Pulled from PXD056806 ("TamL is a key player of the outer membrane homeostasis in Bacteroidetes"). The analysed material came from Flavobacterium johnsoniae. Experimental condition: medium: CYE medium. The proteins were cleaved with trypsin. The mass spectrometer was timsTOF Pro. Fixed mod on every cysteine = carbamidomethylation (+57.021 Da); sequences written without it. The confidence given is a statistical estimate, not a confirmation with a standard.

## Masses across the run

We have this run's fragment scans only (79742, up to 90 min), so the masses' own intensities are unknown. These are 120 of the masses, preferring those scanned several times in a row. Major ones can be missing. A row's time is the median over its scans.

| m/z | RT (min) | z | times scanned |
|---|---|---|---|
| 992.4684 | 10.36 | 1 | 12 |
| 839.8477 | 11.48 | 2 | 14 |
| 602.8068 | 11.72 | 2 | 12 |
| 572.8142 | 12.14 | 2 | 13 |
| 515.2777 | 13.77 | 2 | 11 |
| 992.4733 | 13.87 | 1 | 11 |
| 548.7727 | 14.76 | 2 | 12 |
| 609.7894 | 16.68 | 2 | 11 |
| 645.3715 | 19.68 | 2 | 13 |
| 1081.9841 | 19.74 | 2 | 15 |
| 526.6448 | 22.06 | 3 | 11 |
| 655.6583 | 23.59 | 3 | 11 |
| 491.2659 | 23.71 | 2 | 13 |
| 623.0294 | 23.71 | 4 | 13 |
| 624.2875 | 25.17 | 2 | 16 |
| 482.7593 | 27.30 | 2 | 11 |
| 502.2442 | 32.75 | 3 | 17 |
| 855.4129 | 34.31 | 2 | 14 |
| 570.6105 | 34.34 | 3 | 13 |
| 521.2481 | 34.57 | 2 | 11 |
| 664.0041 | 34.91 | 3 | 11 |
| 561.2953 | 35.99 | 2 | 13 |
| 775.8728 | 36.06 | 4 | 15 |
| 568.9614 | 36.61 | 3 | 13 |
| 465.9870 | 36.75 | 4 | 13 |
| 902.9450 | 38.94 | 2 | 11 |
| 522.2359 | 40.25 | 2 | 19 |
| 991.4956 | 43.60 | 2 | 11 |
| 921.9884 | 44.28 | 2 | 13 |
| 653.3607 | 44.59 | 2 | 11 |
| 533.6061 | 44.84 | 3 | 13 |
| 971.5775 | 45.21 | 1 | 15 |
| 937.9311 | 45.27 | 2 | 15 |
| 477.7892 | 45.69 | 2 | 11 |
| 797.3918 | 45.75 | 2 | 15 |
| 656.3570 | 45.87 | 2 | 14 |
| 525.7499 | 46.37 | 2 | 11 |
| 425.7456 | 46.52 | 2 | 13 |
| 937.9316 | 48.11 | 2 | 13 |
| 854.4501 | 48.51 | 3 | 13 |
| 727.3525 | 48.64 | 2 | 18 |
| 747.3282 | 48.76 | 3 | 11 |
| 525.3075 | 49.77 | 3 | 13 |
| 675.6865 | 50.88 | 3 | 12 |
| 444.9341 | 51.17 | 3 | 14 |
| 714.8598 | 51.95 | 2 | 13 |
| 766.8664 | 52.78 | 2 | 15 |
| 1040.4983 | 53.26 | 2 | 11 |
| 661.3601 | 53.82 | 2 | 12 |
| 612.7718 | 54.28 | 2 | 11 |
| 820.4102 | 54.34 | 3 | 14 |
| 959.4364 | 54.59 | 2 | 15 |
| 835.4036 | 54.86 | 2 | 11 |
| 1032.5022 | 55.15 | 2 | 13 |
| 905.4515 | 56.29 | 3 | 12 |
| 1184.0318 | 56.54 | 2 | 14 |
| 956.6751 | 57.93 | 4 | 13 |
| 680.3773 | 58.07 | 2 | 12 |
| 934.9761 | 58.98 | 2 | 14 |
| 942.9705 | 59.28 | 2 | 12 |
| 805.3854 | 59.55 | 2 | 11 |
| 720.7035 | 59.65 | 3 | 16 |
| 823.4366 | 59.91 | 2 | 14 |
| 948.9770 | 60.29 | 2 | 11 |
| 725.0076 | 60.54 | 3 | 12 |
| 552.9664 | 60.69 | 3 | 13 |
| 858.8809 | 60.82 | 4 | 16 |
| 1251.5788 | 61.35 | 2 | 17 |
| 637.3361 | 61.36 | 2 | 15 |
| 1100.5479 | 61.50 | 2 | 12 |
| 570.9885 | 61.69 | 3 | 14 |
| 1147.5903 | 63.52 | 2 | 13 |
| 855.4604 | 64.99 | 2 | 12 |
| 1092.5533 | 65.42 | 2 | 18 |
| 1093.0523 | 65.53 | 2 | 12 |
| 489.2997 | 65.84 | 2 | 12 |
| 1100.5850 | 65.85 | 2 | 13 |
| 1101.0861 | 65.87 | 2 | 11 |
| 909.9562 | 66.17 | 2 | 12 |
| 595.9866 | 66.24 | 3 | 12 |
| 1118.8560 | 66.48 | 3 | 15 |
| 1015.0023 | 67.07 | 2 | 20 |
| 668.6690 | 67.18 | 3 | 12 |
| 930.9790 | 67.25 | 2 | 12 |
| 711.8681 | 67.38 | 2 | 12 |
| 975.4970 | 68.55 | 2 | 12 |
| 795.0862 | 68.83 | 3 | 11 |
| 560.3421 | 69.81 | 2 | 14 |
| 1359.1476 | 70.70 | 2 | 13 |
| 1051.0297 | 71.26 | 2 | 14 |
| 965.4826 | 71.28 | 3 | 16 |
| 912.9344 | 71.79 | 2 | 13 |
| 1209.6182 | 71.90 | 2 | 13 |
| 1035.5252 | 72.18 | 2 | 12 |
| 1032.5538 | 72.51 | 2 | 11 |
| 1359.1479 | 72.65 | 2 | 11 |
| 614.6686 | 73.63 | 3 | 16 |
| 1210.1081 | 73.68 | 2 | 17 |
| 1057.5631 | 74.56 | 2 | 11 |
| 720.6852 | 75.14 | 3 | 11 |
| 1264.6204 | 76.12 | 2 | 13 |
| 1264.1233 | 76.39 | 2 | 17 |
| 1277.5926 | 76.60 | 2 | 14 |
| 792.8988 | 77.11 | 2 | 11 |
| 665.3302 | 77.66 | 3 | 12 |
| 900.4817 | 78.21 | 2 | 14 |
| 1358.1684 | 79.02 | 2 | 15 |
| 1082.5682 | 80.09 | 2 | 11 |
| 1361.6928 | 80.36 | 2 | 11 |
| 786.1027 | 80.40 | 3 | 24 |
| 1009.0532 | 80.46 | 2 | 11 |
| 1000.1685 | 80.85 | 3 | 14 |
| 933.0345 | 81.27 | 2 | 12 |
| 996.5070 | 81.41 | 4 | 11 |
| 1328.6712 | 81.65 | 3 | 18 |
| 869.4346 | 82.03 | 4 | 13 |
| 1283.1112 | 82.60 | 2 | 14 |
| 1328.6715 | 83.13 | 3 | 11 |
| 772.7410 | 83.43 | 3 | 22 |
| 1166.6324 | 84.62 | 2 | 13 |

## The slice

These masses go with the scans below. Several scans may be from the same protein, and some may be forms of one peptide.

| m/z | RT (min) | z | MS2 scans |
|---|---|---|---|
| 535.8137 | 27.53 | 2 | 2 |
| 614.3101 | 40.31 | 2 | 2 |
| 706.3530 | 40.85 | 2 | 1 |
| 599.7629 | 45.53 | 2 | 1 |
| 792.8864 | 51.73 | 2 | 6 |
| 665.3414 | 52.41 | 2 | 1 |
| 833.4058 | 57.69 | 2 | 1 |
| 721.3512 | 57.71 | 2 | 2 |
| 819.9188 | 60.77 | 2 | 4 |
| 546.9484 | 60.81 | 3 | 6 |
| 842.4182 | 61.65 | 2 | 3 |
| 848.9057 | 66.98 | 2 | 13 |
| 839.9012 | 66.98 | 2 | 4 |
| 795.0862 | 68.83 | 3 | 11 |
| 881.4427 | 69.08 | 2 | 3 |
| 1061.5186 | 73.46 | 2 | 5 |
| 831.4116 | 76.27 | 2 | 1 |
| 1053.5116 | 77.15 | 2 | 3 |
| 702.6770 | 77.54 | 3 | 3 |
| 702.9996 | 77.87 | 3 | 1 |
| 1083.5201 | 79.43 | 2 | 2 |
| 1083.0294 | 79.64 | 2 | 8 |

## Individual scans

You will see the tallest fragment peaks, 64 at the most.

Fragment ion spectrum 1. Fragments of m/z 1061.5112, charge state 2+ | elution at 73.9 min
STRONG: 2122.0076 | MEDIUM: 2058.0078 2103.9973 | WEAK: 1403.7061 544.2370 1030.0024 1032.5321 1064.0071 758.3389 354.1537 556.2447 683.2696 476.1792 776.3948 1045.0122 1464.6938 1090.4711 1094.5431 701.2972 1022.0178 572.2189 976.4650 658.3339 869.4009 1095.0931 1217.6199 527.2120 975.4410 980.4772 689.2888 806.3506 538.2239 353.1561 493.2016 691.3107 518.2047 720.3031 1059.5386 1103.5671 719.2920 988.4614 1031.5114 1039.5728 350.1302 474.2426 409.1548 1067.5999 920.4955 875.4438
Candidates, best first: {"YSSSFFSVNANLFHM(ox)NLK": "90%"}
Protein: Outer membrane receptor proteins, mostly Fe transport (SAMN05444388_101690, A0A1M5H4G5)
Matched peaks:
y5	658.3339
a6	691.3107
b6-H2O	701.2972
b6	719.2920
b7	806.3506
b17++	988.4614
y8	1032.5321
y9-CH4SO	1039.5728
b10	1090.4711
y9	1103.5671
y10	1217.6199
y12	1403.7061
b13	1464.6938
prec	2122.0076

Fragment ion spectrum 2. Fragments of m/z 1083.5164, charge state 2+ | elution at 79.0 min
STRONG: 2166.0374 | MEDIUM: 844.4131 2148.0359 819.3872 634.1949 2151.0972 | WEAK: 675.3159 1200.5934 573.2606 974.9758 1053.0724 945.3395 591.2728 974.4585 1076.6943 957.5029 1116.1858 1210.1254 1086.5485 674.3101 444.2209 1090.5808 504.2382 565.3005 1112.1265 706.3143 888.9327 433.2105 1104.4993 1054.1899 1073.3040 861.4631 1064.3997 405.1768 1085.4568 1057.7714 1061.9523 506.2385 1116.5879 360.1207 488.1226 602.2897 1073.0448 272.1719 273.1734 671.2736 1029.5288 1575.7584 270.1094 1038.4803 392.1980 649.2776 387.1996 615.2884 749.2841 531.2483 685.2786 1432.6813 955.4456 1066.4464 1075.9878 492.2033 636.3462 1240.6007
Candidates, best first: {"FAVDASN(deam)LFNEIGLTEGDPR": "99%"}
Protein: Outer membrane receptor proteins, mostly Fe transport (SAMN05444388_101690, A0A1M5H4G5)
Matched peaks:
int(GDP)	270.1094
y2	272.1719
y3	387.1996
b4	433.2105
y4	444.2209
b5	504.2382
y5	573.2606
b6	591.2728
y6	674.3101
b7	706.3143
b8	819.3872
y8	844.4131
y9	957.5029
y18++	974.4585
y10	1086.5485
y11	1200.5934
y14	1575.7584
prec	2166.0374

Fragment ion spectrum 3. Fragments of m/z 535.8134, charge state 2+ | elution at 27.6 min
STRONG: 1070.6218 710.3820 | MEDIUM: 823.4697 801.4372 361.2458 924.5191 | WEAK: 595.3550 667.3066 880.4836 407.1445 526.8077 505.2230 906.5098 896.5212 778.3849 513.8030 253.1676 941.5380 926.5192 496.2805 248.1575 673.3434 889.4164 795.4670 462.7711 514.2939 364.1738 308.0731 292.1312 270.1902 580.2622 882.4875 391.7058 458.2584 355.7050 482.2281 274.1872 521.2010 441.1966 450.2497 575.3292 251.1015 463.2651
Candidates, best first: {"LRPEVDITK": "99%"}
Protein: Outer membrane receptor proteins, mostly Fe transport (SAMN05444388_101690, A0A1M5H4G5)
Matched peaks:
y2	248.1575
b2-NH3	253.1676
b2	270.1902
y3	361.2458
int(PEVD)	441.1966
y4-H2O	458.2584
b4	496.2805
prec-H2O++	526.8077
y5	575.3292
b5	595.3550
b6	710.3820
a7	795.4670
y7	801.4372
b7	823.4697
a8	896.5212
b8-H2O	906.5098
b8	924.5191
prec	1070.6218

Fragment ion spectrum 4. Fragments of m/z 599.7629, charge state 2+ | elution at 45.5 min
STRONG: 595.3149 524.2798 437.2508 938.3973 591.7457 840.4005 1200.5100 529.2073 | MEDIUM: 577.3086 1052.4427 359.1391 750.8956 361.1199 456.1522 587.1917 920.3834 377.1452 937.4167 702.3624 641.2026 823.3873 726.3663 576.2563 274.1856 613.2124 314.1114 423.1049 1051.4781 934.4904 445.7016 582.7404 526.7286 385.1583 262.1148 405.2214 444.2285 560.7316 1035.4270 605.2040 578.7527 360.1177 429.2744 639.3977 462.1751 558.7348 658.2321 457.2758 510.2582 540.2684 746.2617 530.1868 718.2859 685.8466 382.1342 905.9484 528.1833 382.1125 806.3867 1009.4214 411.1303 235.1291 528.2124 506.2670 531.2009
Candidates, best first: {"FND(-h2o)NMASYVR": "90%"}
Protein: Outer membrane receptor proteins, mostly Fe transport (SAMN05444388_101690, A0A1M5H4G5)
Matched peaks:
b2	262.1148
y2	274.1856
b3	359.1391
y3	437.2508
b4-NH3	456.1522
y4-H2O	506.2670
y4	524.2798
y5-H2O	577.3086
b5-NH3	587.1917
y5	595.3149
b6-NH3	658.2321
y6	726.3663
y7-NH3	823.3873
y7	840.4005
y8-NH3	920.3834
y8	937.4167
y9	1051.4781

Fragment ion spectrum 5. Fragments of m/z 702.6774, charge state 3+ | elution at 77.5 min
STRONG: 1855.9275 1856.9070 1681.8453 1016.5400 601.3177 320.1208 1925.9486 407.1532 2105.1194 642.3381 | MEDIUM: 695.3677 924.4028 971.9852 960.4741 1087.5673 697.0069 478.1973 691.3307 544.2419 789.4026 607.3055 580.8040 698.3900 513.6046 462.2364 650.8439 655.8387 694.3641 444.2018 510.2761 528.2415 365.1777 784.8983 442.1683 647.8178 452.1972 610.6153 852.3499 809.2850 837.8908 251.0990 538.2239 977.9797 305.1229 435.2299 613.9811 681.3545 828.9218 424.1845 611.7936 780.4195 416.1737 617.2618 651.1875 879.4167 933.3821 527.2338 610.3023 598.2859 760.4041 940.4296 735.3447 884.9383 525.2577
Relative to scan 1, this peptide measures about 16.00 Da lighter. Moved by the same mass: that scan's y5 to 642.3381, y8 to 1016.5400, y9 to 1087.5673.
Candidates, best first: {"YSSSFFSVNANLFHMNLK": "99%"}
Protein: Outer membrane receptor proteins, mostly Fe transport (SAMN05444388_101690, A0A1M5H4G5)
Matched peaks:
b2	251.0990
b3-H2O	320.1208
b4-H2O	407.1532
int(FHM)	416.1737
y10++	601.3177
y5	642.3381
y11++	650.8439
y12++	694.3641
prec-NH3+++	697.0069
y6	789.4026
y15++	884.9383
y17++	971.9852
y8	1016.5400
y9	1087.5673
y14	1681.8453
y16	1855.9275
y17-NH3	1925.9486

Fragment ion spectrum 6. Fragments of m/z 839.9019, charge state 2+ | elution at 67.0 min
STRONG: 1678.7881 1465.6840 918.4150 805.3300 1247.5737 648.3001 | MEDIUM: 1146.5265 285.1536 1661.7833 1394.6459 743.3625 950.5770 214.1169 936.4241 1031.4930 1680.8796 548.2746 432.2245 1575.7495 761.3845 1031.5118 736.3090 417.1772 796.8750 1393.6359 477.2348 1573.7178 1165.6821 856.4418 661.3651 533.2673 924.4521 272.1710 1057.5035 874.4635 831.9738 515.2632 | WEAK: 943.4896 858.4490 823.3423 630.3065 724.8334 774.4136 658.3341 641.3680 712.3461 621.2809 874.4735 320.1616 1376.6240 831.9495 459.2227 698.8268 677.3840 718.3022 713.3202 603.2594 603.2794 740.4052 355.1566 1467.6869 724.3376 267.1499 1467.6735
Candidates, best first: no reliable match

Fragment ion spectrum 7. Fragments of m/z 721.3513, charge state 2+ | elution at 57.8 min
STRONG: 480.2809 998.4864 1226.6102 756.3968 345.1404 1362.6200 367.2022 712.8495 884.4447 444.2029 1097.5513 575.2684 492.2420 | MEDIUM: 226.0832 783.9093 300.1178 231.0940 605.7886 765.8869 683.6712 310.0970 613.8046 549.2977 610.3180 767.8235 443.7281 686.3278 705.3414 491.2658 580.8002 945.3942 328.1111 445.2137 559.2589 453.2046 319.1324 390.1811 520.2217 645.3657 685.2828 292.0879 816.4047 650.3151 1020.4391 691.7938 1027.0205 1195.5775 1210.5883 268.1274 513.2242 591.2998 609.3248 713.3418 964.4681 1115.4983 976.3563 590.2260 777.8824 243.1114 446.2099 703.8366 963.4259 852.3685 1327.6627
Candidates, best first: {"NTEVNQFELGYK": "99%"}
Protein: Outer membrane receptor proteins, mostly Fe transport (SAMN05444388_101690, A0A1M5H4G5)
Matched peaks:
b3-NH3	328.1111
b3	345.1404
y3	367.2022
b4	444.2029
y4	480.2809
y5	609.3248
y10++	613.8046
prec-NH3++	712.8495
y6	756.3968
y7	884.4447
b8-NH3	945.3942
y8	998.4864
y9	1097.5513
b10-NH3	1115.4983
y10	1226.6102
y11	1327.6627

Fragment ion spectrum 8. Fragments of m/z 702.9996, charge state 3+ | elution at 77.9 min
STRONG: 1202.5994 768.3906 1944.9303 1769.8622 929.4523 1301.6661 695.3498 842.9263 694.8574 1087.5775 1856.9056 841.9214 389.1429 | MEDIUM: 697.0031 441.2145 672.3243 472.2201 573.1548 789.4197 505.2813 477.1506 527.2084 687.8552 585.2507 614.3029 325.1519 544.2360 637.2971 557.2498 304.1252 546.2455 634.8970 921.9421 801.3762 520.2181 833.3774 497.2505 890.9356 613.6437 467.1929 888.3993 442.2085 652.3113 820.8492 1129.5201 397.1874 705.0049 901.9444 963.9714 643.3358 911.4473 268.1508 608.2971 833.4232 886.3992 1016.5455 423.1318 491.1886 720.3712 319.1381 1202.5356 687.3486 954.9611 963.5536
Against scan 5, this peptide measures about 0.97 Da heavier. Recurring here: scan 5's y6, y8 and y9. Moved by the same mass, divided by the ion's charge: that scan's y12++ to 694.8574, y16 to 1856.9056.
Candidates, best first: {"YSSSFFSVN(deam)ANLFHMNLK": "99%"}
Protein: Outer membrane receptor proteins, mostly Fe transport (SAMN05444388_101690, A0A1M5H4G5)
Matched peaks:
y4	505.2813
y12++	694.8574
prec-H2O+++	697.0031
y13++	768.3906
y6	789.4197
y14-NH3++	833.4232
y14++	841.9214
y17-NH3++	963.9714
y8	1016.5455
y9	1087.5775
y10	1202.5994
y11	1301.6661
y15	1769.8622
y16	1856.9056

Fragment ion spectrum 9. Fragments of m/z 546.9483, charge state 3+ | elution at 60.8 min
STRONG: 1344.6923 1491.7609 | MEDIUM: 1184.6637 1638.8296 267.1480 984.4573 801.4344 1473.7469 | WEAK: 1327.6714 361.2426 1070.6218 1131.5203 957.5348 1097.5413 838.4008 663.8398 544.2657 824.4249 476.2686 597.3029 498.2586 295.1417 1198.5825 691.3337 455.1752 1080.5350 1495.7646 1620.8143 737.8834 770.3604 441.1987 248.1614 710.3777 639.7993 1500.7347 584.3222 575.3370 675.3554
Against scan 3, this peptide measures about 568.21 Da heavier. Recurring here: that scan's y2, y3, y5 and y7. Moved by the same mass: that scan's b2 to 838.4008 (b6 here).
Candidates, best first: {"FFCNLRPEVDITK": "99%"}
Protein: Outer membrane receptor proteins, mostly Fe transport (SAMN05444388_101690, A0A1M5H4G5)
Matched peaks:
y2	248.1614
a2	267.1480
b2	295.1417
y3	361.2426
int(PEVD)	441.1987
b3	455.1752
y4	476.2686
int(CNLR)	544.2657
y5	575.3370
y10-NH3++	584.3222
b10++	639.7993
y11-H2O++	663.8398
y7	801.4344
b6	838.4008
y8	957.5348
y9	1070.6218
y10	1184.6637
y11-NH3	1327.6714
y11	1344.6923
y12-H2O	1473.7469
y12	1491.7609
prec	1638.8296

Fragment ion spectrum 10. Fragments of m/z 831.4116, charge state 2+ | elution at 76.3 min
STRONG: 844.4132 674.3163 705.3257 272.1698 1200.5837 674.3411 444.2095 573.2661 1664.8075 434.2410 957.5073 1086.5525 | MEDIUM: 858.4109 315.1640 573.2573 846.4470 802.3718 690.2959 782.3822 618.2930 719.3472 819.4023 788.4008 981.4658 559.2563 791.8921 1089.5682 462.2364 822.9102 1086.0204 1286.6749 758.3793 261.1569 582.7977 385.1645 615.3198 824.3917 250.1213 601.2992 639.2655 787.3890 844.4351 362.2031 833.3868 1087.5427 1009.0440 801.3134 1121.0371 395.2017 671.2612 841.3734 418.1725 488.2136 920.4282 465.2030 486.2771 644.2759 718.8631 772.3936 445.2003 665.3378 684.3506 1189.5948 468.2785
Against scan 2, the neutral mass is about 504.21 Da lighter. Recurring here: that scan's y2, y5, y6, y8, y9, y10 and y11.
Candidates, best first: {"SNLFNEIGLTEGDPR": "99%"}
Protein: Outer membrane receptor proteins, mostly Fe transport (SAMN05444388_101690, A0A1M5H4G5)
Matched peaks:
y2	272.1698
b3	315.1640
a4	434.2410
b4-NH3	445.2003
b4	462.2364
b5-NH3	559.2563
y5	573.2661
y12-H2O++	665.3378
y6	674.3163
y12++	674.3411
b6	705.3257
y7	787.3890
prec-NH3++	822.9102
y8	844.4132
b8-NH3	858.4109
y9	957.5073
y10	1086.5525
b10	1089.5682
y11	1200.5837

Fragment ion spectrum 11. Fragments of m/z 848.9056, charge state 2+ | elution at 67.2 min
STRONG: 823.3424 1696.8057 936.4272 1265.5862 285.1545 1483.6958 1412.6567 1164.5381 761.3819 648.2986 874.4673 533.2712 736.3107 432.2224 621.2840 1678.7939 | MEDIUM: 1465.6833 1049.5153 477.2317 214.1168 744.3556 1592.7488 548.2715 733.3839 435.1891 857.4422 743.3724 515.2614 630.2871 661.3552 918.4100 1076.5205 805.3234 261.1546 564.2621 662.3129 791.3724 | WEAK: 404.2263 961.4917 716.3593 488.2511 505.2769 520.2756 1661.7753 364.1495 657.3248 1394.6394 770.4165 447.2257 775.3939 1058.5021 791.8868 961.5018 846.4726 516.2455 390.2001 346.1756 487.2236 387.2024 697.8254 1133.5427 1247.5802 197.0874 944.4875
Candidates, best first: {"NVAFTDILSDGSSENK": "99%"}
Protein: Outer membrane receptor proteins, mostly Fe transport (SAMN05444388_101690, A0A1M5H4G5)
Matched peaks:
b2	214.1168
y2	261.1546
b3	285.1545
int(FTD)	364.1495
y3	390.2001
a4	404.2263
b4	432.2224
int(AFTD)	435.1891
y4	477.2317
a5	505.2769
b5-H2O	515.2614
b5-NH3	516.2455
b5	533.2712
y5	564.2621
y6	621.2840
b6-H2O	630.2871
b6	648.2986
y13-H2O++	697.8254
a7	733.3839
y7	736.3107
b7-H2O	743.3724
b7-NH3	744.3556
b7	761.3819
y15++	791.8868
y8-H2O	805.3234
y8	823.3424
a8	846.4726
b8-NH3	857.4422
b8	874.4673
y9-H2O	918.4100
y9	936.4272
b9	961.5018
y10	1049.5153
b10-H2O	1058.5021
b10	1076.5205
b11	1133.5427
y11	1164.5381
y12-H2O	1247.5802
y12	1265.5862
y13-H2O	1394.6394
y13	1412.6567
y14-H2O	1465.6833
y14	1483.6958
prec	1696.8057

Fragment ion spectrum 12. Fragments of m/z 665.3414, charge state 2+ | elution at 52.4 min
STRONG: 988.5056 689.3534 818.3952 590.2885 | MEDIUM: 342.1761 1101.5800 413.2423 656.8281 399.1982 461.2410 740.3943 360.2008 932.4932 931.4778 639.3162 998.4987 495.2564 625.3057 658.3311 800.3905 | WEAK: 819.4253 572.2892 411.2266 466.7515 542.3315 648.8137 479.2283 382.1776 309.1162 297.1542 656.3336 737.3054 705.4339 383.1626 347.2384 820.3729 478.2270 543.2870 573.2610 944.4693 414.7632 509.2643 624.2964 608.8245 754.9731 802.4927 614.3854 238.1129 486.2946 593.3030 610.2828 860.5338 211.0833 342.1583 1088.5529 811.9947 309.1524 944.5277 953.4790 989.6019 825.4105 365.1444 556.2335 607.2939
Candidates, best first: {"NNIGLEVETNAR": "99%"}
Protein: Outer membrane receptor proteins, mostly Fe transport (SAMN05444388_101690, A0A1M5H4G5)
Matched peaks:
b2-H2O	211.0833
b3	342.1761
y3	360.2008
b4-NH3	382.1776
b4	399.1982
y4	461.2410
b5-NH3	495.2564
y5-NH3	573.2610
y5	590.2885
b6-NH3	624.2964
prec-H2O++	656.3336
prec-NH3++	656.8281
y6	689.3534
b7	740.3943
y7-H2O	800.3905
y7	818.3952
y8	931.4778
y9	988.5056
y10	1101.5800

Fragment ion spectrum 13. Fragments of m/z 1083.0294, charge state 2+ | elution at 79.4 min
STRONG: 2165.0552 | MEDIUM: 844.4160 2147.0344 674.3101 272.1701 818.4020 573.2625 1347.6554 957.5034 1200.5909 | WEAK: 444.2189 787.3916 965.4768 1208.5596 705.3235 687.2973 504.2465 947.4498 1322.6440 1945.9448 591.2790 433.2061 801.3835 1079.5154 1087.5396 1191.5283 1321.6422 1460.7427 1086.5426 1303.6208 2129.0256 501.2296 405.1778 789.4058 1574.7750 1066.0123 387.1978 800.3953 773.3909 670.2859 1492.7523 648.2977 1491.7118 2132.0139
Compared with scan 2, the neutral mass is about 0.97 Da lighter. Shared peaks include scan 2's y3, y4, y5, y6, y8, y9, y10 and y11. Shifted by that mass: that scan's b7 to 705.3235, b8 to 818.4020, y14 to 1574.7750.
Candidates, best first: {"FAVDASNLFNEIGLTEGDPR": "99%"}
Protein: Outer membrane receptor proteins, mostly Fe transport (SAMN05444388_101690, A0A1M5H4G5)
Matched peaks:
y2	272.1701
y3	387.1978
b4	433.2061
y4	444.2189
b5	504.2465
y5	573.2625
b6	591.2790
y6	674.3101
b7-H2O	687.2973
b7	705.3235
y7	787.3916
b8-H2O	800.3953
b8-NH3	801.3835
b8	818.4020
y8	844.4160
b9-H2O	947.4498
y9	957.5034
b9	965.4768
b10	1079.5154
y10	1086.5426
y10 M+1	1087.5396
b11-NH3	1191.5283
y11	1200.5909
b11	1208.5596
b12-H2O	1303.6208
b12	1321.6422
y12	1347.6554
y13	1460.7427
y14	1574.7750
prec	2165.0552

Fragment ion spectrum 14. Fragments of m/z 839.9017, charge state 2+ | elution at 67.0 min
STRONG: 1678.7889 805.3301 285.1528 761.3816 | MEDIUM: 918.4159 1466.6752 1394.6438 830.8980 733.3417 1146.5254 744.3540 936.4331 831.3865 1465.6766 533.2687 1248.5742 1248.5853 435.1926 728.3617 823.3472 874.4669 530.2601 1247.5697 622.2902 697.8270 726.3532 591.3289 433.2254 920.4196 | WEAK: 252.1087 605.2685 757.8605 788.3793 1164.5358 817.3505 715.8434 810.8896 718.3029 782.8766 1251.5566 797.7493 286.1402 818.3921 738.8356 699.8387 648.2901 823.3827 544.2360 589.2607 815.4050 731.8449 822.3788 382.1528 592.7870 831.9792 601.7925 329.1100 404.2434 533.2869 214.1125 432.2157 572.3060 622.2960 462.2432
Candidates, best first: {"NVAFTDILSDGS(-h2o)SENK": "25%", "NVAFTDILSDGSS(-h2o)ENK": "25%", "NVAFTDILSD(-h2o)GSSENK": "20%", "NVAFTDILSDGSSE(-h2o)NK": "15%"}
The site of the modification is ambiguous.
Protein: Outer membrane receptor proteins, mostly Fe transport (SAMN05444388_101690, A0A1M5H4G5)
Matched peaks (first sequence):
b3	285.1528
int(SDGS(-h2o))	329.1100
b5	533.2687
b6	648.2901
y13++	697.8270
y7	718.3029
y14++	733.3417
b7-NH3	744.3540
b7	761.3816
y15++	782.8766
y8	805.3301
prec-H2O++	830.8980
prec-NH3++	831.3865
b8	874.4669
y9	918.4159
y11	1146.5254
y12	1247.5697
y12 M+1	1248.5742
y13	1394.6438
y14	1465.6766
prec	1678.7889

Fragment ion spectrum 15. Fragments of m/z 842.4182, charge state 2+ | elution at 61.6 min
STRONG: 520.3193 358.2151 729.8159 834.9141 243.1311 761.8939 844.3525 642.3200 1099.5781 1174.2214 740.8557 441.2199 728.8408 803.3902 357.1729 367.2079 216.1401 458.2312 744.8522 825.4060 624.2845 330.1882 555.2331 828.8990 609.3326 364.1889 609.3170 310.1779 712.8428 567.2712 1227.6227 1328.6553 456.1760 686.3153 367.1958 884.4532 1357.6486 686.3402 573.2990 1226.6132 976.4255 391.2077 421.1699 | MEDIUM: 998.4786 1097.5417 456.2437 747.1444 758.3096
Relative to scan 7, this peptide measures about 242.13 Da heavier. Recurring here: that scan's y3, y5, y7, y8, y9 and y10. Shifted by that mass: scan 7's b4 to 686.3402 (b6 here).
Candidates, best first: {"LENTEVNQFELGYK": "99%"}
Protein: Outer membrane receptor proteins, mostly Fe transport (SAMN05444388_101690, A0A1M5H4G5)
Matched peaks:
b2	243.1311
y2	310.1779
b3	357.1729
y3	367.1958
b4	458.2312
y5	609.3170
b6	686.3402
y12-NH3++	712.8428
y7	884.4532
y8	998.4786
y9	1097.5417
y10	1226.6132
y10 M+1	1227.6227
b12-NH3	1357.6486

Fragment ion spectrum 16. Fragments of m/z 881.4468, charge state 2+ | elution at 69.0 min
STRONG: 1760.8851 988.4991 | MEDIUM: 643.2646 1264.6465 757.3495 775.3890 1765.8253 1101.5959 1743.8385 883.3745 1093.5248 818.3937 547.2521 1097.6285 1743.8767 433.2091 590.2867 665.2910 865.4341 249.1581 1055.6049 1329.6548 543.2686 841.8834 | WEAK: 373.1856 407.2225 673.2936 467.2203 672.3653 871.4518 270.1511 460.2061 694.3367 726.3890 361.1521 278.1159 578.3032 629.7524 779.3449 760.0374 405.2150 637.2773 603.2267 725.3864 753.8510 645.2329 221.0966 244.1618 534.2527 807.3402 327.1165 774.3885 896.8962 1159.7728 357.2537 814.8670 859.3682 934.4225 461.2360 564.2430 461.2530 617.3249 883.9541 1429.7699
Relative to scan 12, this peptide measures about 432.21 Da heavier. Shared peaks include that scan's y4, y5, y7, y9 and y10. Moved by the same mass: scan 12's b3 to 774.3885 (b7 here).
Candidates, best first: {"FADVNNIGLEVETNAR": "90%"}
Protein: Outer membrane receptor proteins, mostly Fe transport (SAMN05444388_101690, A0A1M5H4G5)
Matched peaks:
a4	405.2150
b4	433.2091
y4	461.2530
b5	547.2521
y5	590.2867
b7-NH3	757.3495
b7	774.3885
y7	818.3937
y9	988.4991
y10	1101.5959
y12	1329.6548

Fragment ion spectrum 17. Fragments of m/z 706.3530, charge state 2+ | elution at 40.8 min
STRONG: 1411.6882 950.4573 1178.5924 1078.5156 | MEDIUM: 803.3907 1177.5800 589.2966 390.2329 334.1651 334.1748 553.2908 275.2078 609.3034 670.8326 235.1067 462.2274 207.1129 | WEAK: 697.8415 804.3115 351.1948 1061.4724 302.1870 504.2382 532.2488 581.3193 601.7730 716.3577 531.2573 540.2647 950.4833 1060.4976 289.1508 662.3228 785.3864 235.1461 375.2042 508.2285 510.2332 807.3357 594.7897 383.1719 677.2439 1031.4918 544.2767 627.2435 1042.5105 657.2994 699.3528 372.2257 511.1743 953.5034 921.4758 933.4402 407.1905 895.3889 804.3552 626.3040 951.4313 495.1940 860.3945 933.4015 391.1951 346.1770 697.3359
Candidates, best first: {"AYVQFSYYDKK": "99%"}
Protein: Outer membrane receptor proteins, mostly Fe transport (SAMN05444388_101690, A0A1M5H4G5)
Matched peaks:
a2	207.1129
b2	235.1067
y2	275.2078
b3	334.1748
y3-H2O	372.2257
int(VQF)	375.2042
y3	390.2329
int(YVQ)	391.1951
int(YDK)	407.1905
b4	462.2274
y4	553.2908
y9++	589.2966
b5	609.3034
y10++	670.8326
prec-H2O++	697.3359
y5	716.3577
y6-H2O	785.3864
y6	803.3907
y7-NH3	933.4402
y7	950.4573
y8-H2O	1060.4976
y8	1078.5156
y9	1177.5800
prec	1411.6882

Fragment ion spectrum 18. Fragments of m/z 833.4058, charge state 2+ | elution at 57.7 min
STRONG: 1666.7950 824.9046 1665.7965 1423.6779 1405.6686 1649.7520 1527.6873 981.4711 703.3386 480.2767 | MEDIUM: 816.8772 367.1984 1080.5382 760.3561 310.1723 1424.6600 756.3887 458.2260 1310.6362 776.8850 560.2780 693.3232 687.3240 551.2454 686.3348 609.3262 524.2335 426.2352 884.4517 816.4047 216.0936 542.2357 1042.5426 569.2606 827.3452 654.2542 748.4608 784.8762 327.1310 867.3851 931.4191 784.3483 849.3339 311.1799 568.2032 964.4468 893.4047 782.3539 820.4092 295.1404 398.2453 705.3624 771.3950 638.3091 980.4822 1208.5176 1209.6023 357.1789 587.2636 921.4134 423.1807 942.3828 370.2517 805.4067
Candidates, best first: no peptide assigned

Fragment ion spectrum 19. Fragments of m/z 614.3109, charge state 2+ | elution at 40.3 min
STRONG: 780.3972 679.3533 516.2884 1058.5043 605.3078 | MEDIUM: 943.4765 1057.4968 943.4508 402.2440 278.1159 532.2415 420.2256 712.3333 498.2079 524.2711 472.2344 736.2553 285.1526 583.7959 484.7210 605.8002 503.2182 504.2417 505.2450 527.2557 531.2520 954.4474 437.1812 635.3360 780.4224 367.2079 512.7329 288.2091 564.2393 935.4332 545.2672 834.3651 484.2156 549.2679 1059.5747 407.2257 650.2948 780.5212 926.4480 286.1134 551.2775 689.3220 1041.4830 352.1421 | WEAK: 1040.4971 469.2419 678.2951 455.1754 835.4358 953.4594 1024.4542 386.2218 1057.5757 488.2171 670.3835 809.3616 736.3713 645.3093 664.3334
Candidates, best first: {"GLNYTYNNLR": "99%"}
Protein: Outer membrane receptor proteins, mostly Fe transport (SAMN05444388_101690, A0A1M5H4G5)
Matched peaks:
b3	285.1526
y3	402.2440
y7++	472.2344
y4	516.2884
b5-H2O	531.2520
b5-NH3	532.2415
b5	549.2679
prec-H2O++	605.3078
prec-NH3++	605.8002
y5	679.3533
b6	712.3333
y6	780.3972
b7-NH3	809.3616
y7-NH3	926.4480
y7	943.4508
y8-NH3	1040.4971
y8	1057.4968

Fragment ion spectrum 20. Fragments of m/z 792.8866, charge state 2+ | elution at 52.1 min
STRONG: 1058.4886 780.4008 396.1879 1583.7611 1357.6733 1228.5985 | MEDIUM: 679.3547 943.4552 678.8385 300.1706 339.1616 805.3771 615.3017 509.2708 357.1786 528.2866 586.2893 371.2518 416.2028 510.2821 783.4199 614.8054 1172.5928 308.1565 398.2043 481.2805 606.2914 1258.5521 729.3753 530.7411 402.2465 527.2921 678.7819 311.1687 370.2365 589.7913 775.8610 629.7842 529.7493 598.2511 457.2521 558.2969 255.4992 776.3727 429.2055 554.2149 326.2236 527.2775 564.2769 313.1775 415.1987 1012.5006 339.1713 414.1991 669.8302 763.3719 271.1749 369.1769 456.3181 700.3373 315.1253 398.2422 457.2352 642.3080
Relative to scan 19, the neutral mass is about 357.15 Da heavier. Shared peaks include scan 19's y3, y5, y6 and y7. Shifted by that mass: that scan's b3 to 642.3080 (b7 here).
Candidates, best first: {"EVGAGLN(deam)YTYNNLR": "99%"}
Protein: Outer membrane receptor proteins, mostly Fe transport (SAMN05444388_101690, A0A1M5H4G5)
Matched peaks:
y2-NH3	271.1749
b4-H2O	339.1616
b4	357.1786
b5-H2O	396.1879
y3	402.2465
b5	414.1991
b6-H2O	509.2708
b6	527.2775
y8++	529.7493
y9++	586.2893
y10-NH3++	606.2914
y10++	614.8054
y10++ M+1	615.3017
b7	642.3080
y12-H2O++	669.8302
y12++	678.8385
y5	679.3547
y6-NH3	763.3719
y6	780.4008
b8	805.3771
y7	943.4552
y8	1058.4886
y10	1228.5985

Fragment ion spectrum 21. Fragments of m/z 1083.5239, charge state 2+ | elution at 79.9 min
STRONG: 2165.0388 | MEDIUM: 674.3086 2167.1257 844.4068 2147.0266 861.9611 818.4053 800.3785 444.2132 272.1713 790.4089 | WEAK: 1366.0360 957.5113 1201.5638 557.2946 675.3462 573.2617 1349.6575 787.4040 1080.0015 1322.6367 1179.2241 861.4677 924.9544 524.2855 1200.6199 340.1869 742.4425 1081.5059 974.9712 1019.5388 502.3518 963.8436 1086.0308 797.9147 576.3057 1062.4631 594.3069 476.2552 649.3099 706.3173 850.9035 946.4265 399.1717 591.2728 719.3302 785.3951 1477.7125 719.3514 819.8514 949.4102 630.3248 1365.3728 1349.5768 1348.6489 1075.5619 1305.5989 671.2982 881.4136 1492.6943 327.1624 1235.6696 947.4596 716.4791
The same precursor as scan 2. A modification may sit on another residue here, which would move the fragments between the two sites. The peaks in common include that scan's b6, y2, y4, y5, y6, y8 and y9.
Candidates, best first: {"FAVDASNLFN(deam)EIGLTEGDPR": "95%"}
Protein: Outer membrane receptor proteins, mostly Fe transport (SAMN05444388_101690, A0A1M5H4G5)
Matched peaks:
y2	272.1713
y4	444.2132
y5	573.2617
b6	591.2728
y6	674.3086
y7	787.4040
a8	790.4089
b8-H2O	800.3785
b8	818.4053
y8	844.4068
b9-H2O	947.4596
y9	957.5113
y11	1201.5638
b12-NH3	1305.5989
b12	1322.6367
y12	1348.6489

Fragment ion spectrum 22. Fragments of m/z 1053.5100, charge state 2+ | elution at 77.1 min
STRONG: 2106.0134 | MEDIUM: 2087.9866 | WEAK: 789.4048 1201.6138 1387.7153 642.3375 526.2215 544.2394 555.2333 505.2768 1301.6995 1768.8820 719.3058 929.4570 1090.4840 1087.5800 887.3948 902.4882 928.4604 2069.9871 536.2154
Same neutral mass as scan 5, in a different charge state and at about the same time. Shared peaks include that scan's y5, y6 and y9.
Candidates, best first: {"YSSSFFSVNANLFHMNLK": "99%"}
Protein: Outer membrane receptor proteins, mostly Fe transport (SAMN05444388_101690, A0A1M5H4G5)
Matched peaks:
y4	505.2768
y5	642.3375
b6	719.3058
y6	789.4048
b8-H2O	887.3948
y7	902.4882
y16++	928.4604
y9	1087.5800
b10	1090.4840
y10	1201.6138
y12	1387.7153
y15	1768.8820
prec	2106.0134

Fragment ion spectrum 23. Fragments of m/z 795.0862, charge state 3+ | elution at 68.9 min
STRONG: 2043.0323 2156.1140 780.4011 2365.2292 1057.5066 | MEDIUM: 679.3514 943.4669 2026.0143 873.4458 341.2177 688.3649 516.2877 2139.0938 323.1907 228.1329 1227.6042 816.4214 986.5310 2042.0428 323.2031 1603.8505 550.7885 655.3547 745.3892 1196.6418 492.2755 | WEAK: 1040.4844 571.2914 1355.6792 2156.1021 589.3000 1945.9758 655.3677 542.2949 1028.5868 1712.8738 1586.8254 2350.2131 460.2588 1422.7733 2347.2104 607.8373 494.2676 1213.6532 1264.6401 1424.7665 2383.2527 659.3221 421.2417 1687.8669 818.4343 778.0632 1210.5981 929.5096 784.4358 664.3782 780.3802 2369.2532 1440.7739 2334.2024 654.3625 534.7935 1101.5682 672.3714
Compared with scan 19, this peptide measures about 1155.63 Da heavier. Shared peaks include scan 19's y4, y5, y6, y7 and y8. Shifted by that mass: scan 19's b3 to 1440.7739 (b14 here).
Candidates, best first: {"QVLPAYKEVGAGLNYTYNNLR": "99%"}
Protein: Outer membrane receptor proteins, mostly Fe transport (SAMN05444388_101690, A0A1M5H4G5)
Matched peaks:
b2	228.1329
b3-H2O	323.2031
b3	341.2177
b4-NH3	421.2417
int(PAYK)	460.2588
b5-NH3	492.2755
y4	516.2877
b10-NH3++	534.7935
int(PAYKE)	589.3000
b6-H2O	654.3625
b6	672.3714
y5	679.3514
int(PAYKEV)	688.3649
y6	780.4011
b8	929.5096
y7	943.4669
b9	1028.5868
y8-NH3	1040.4844
y8	1057.5066
b12-NH3	1196.6418
y10-NH3	1210.5981
b12	1213.6532
y10	1227.6042
y12	1355.6792
b14-H2O	1422.7733
b14	1440.7739
b15-NH3	1586.8254
b15	1603.8505
b16-NH3	1687.8669
y17	1945.9758
y18-NH3	2026.0143
y18	2043.0323
y19-NH3	2139.0938
y19	2156.1140
prec	2383.2527

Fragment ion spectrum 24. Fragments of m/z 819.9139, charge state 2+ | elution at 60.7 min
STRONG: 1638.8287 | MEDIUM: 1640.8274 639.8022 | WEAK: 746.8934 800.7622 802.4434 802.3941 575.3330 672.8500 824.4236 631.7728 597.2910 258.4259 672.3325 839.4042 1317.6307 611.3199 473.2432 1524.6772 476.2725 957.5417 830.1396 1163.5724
Same neutral mass as scan 9, in a different charge state and at about the same time. The peaks in common include scan 9's b10++, y4, y5 and y8.
Candidates, best first: {"FFCNLRPEVDITK": "90%"}
Protein: Outer membrane receptor proteins, mostly Fe transport (SAMN05444388_101690, A0A1M5H4G5)
Matched peaks:
y4	476.2725
y5	575.3330
b10++	639.8022
y11++	672.8500
y8	957.5417
b9	1163.5724
prec	1638.8287

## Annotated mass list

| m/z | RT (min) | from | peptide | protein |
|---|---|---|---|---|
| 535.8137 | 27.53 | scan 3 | LRPEVDITK | Outer membrane receptor proteins, mostly Fe transport (A0A1M5H4G5) |
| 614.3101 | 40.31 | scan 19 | GLNYTYNNLR | Outer membrane receptor proteins, mostly Fe transport (A0A1M5H4G5) |
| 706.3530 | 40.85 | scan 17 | AYVQFSYYDKK | Outer membrane receptor proteins, mostly Fe transport (A0A1M5H4G5) |
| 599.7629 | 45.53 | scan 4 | FND(-h2o)NMASYVR | Outer membrane receptor proteins, mostly Fe transport (A0A1M5H4G5) |
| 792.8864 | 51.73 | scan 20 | EVGAGLN(deam)YTYNNLR | Outer membrane receptor proteins, mostly Fe transport (A0A1M5H4G5) |
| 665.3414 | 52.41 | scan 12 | NNIGLEVETNAR | Outer membrane receptor proteins, mostly Fe transport (A0A1M5H4G5) |
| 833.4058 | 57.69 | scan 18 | no label | - |
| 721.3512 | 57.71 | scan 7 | NTEVNQFELGYK | Outer membrane receptor proteins, mostly Fe transport (A0A1M5H4G5) |
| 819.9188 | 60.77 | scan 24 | FFCNLRPEVDITK | Outer membrane receptor proteins, mostly Fe transport (A0A1M5H4G5) |
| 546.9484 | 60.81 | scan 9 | FFCNLRPEVDITK | Outer membrane receptor proteins, mostly Fe transport (A0A1M5H4G5) |
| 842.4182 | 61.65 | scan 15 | LENTEVNQFELGYK | Outer membrane receptor proteins, mostly Fe transport (A0A1M5H4G5) |
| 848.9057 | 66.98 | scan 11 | NVAFTDILSDGSSENK | Outer membrane receptor proteins, mostly Fe transport (A0A1M5H4G5) |
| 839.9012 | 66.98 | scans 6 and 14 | NVAFTDILSDGS(-h2o)SENK (site uncertain) | Outer membrane receptor proteins, mostly Fe transport (A0A1M5H4G5) |
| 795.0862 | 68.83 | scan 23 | QVLPAYKEVGAGLNYTYNNLR | Outer membrane receptor proteins, mostly Fe transport (A0A1M5H4G5) |
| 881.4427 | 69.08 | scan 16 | FADVNNIGLEVETNAR | Outer membrane receptor proteins, mostly Fe transport (A0A1M5H4G5) |
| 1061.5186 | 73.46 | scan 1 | YSSSFFSVNANLFHM(ox)NLK | Outer membrane receptor proteins, mostly Fe transport (A0A1M5H4G5) |
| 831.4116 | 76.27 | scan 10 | SNLFNEIGLTEGDPR | Outer membrane receptor proteins, mostly Fe transport (A0A1M5H4G5) |
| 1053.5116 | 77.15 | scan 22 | YSSSFFSVNANLFHMNLK | Outer membrane receptor proteins, mostly Fe transport (A0A1M5H4G5) |
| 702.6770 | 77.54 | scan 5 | YSSSFFSVNANLFHMNLK | Outer membrane receptor proteins, mostly Fe transport (A0A1M5H4G5) |
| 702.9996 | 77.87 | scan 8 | YSSSFFSVN(deam)ANLFHMNLK | Outer membrane receptor proteins, mostly Fe transport (A0A1M5H4G5) |
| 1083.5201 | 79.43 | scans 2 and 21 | FAVDASN(deam)LFNEIGLTEGDPR | Outer membrane receptor proteins, mostly Fe transport (A0A1M5H4G5) |
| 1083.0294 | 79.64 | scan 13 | FAVDASNLFNEIGLTEGDPR | Outer membrane receptor proteins, mostly Fe transport (A0A1M5H4G5) |

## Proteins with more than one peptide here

- Scans 1, 2, 3, 4, 5, 7, 8, 9, 10, 11, 12, 13, 14, 15, 16, 17, 19, 20, 21, 22, 23 and 24: 15 peptides of Outer membrane receptor proteins, mostly Fe transport (SAMN05444388_101690, A0A1M5H4G5). These scans cover residues 639-648, 671-734, 777-789, 793-803 and 811-851 of its 879 residues.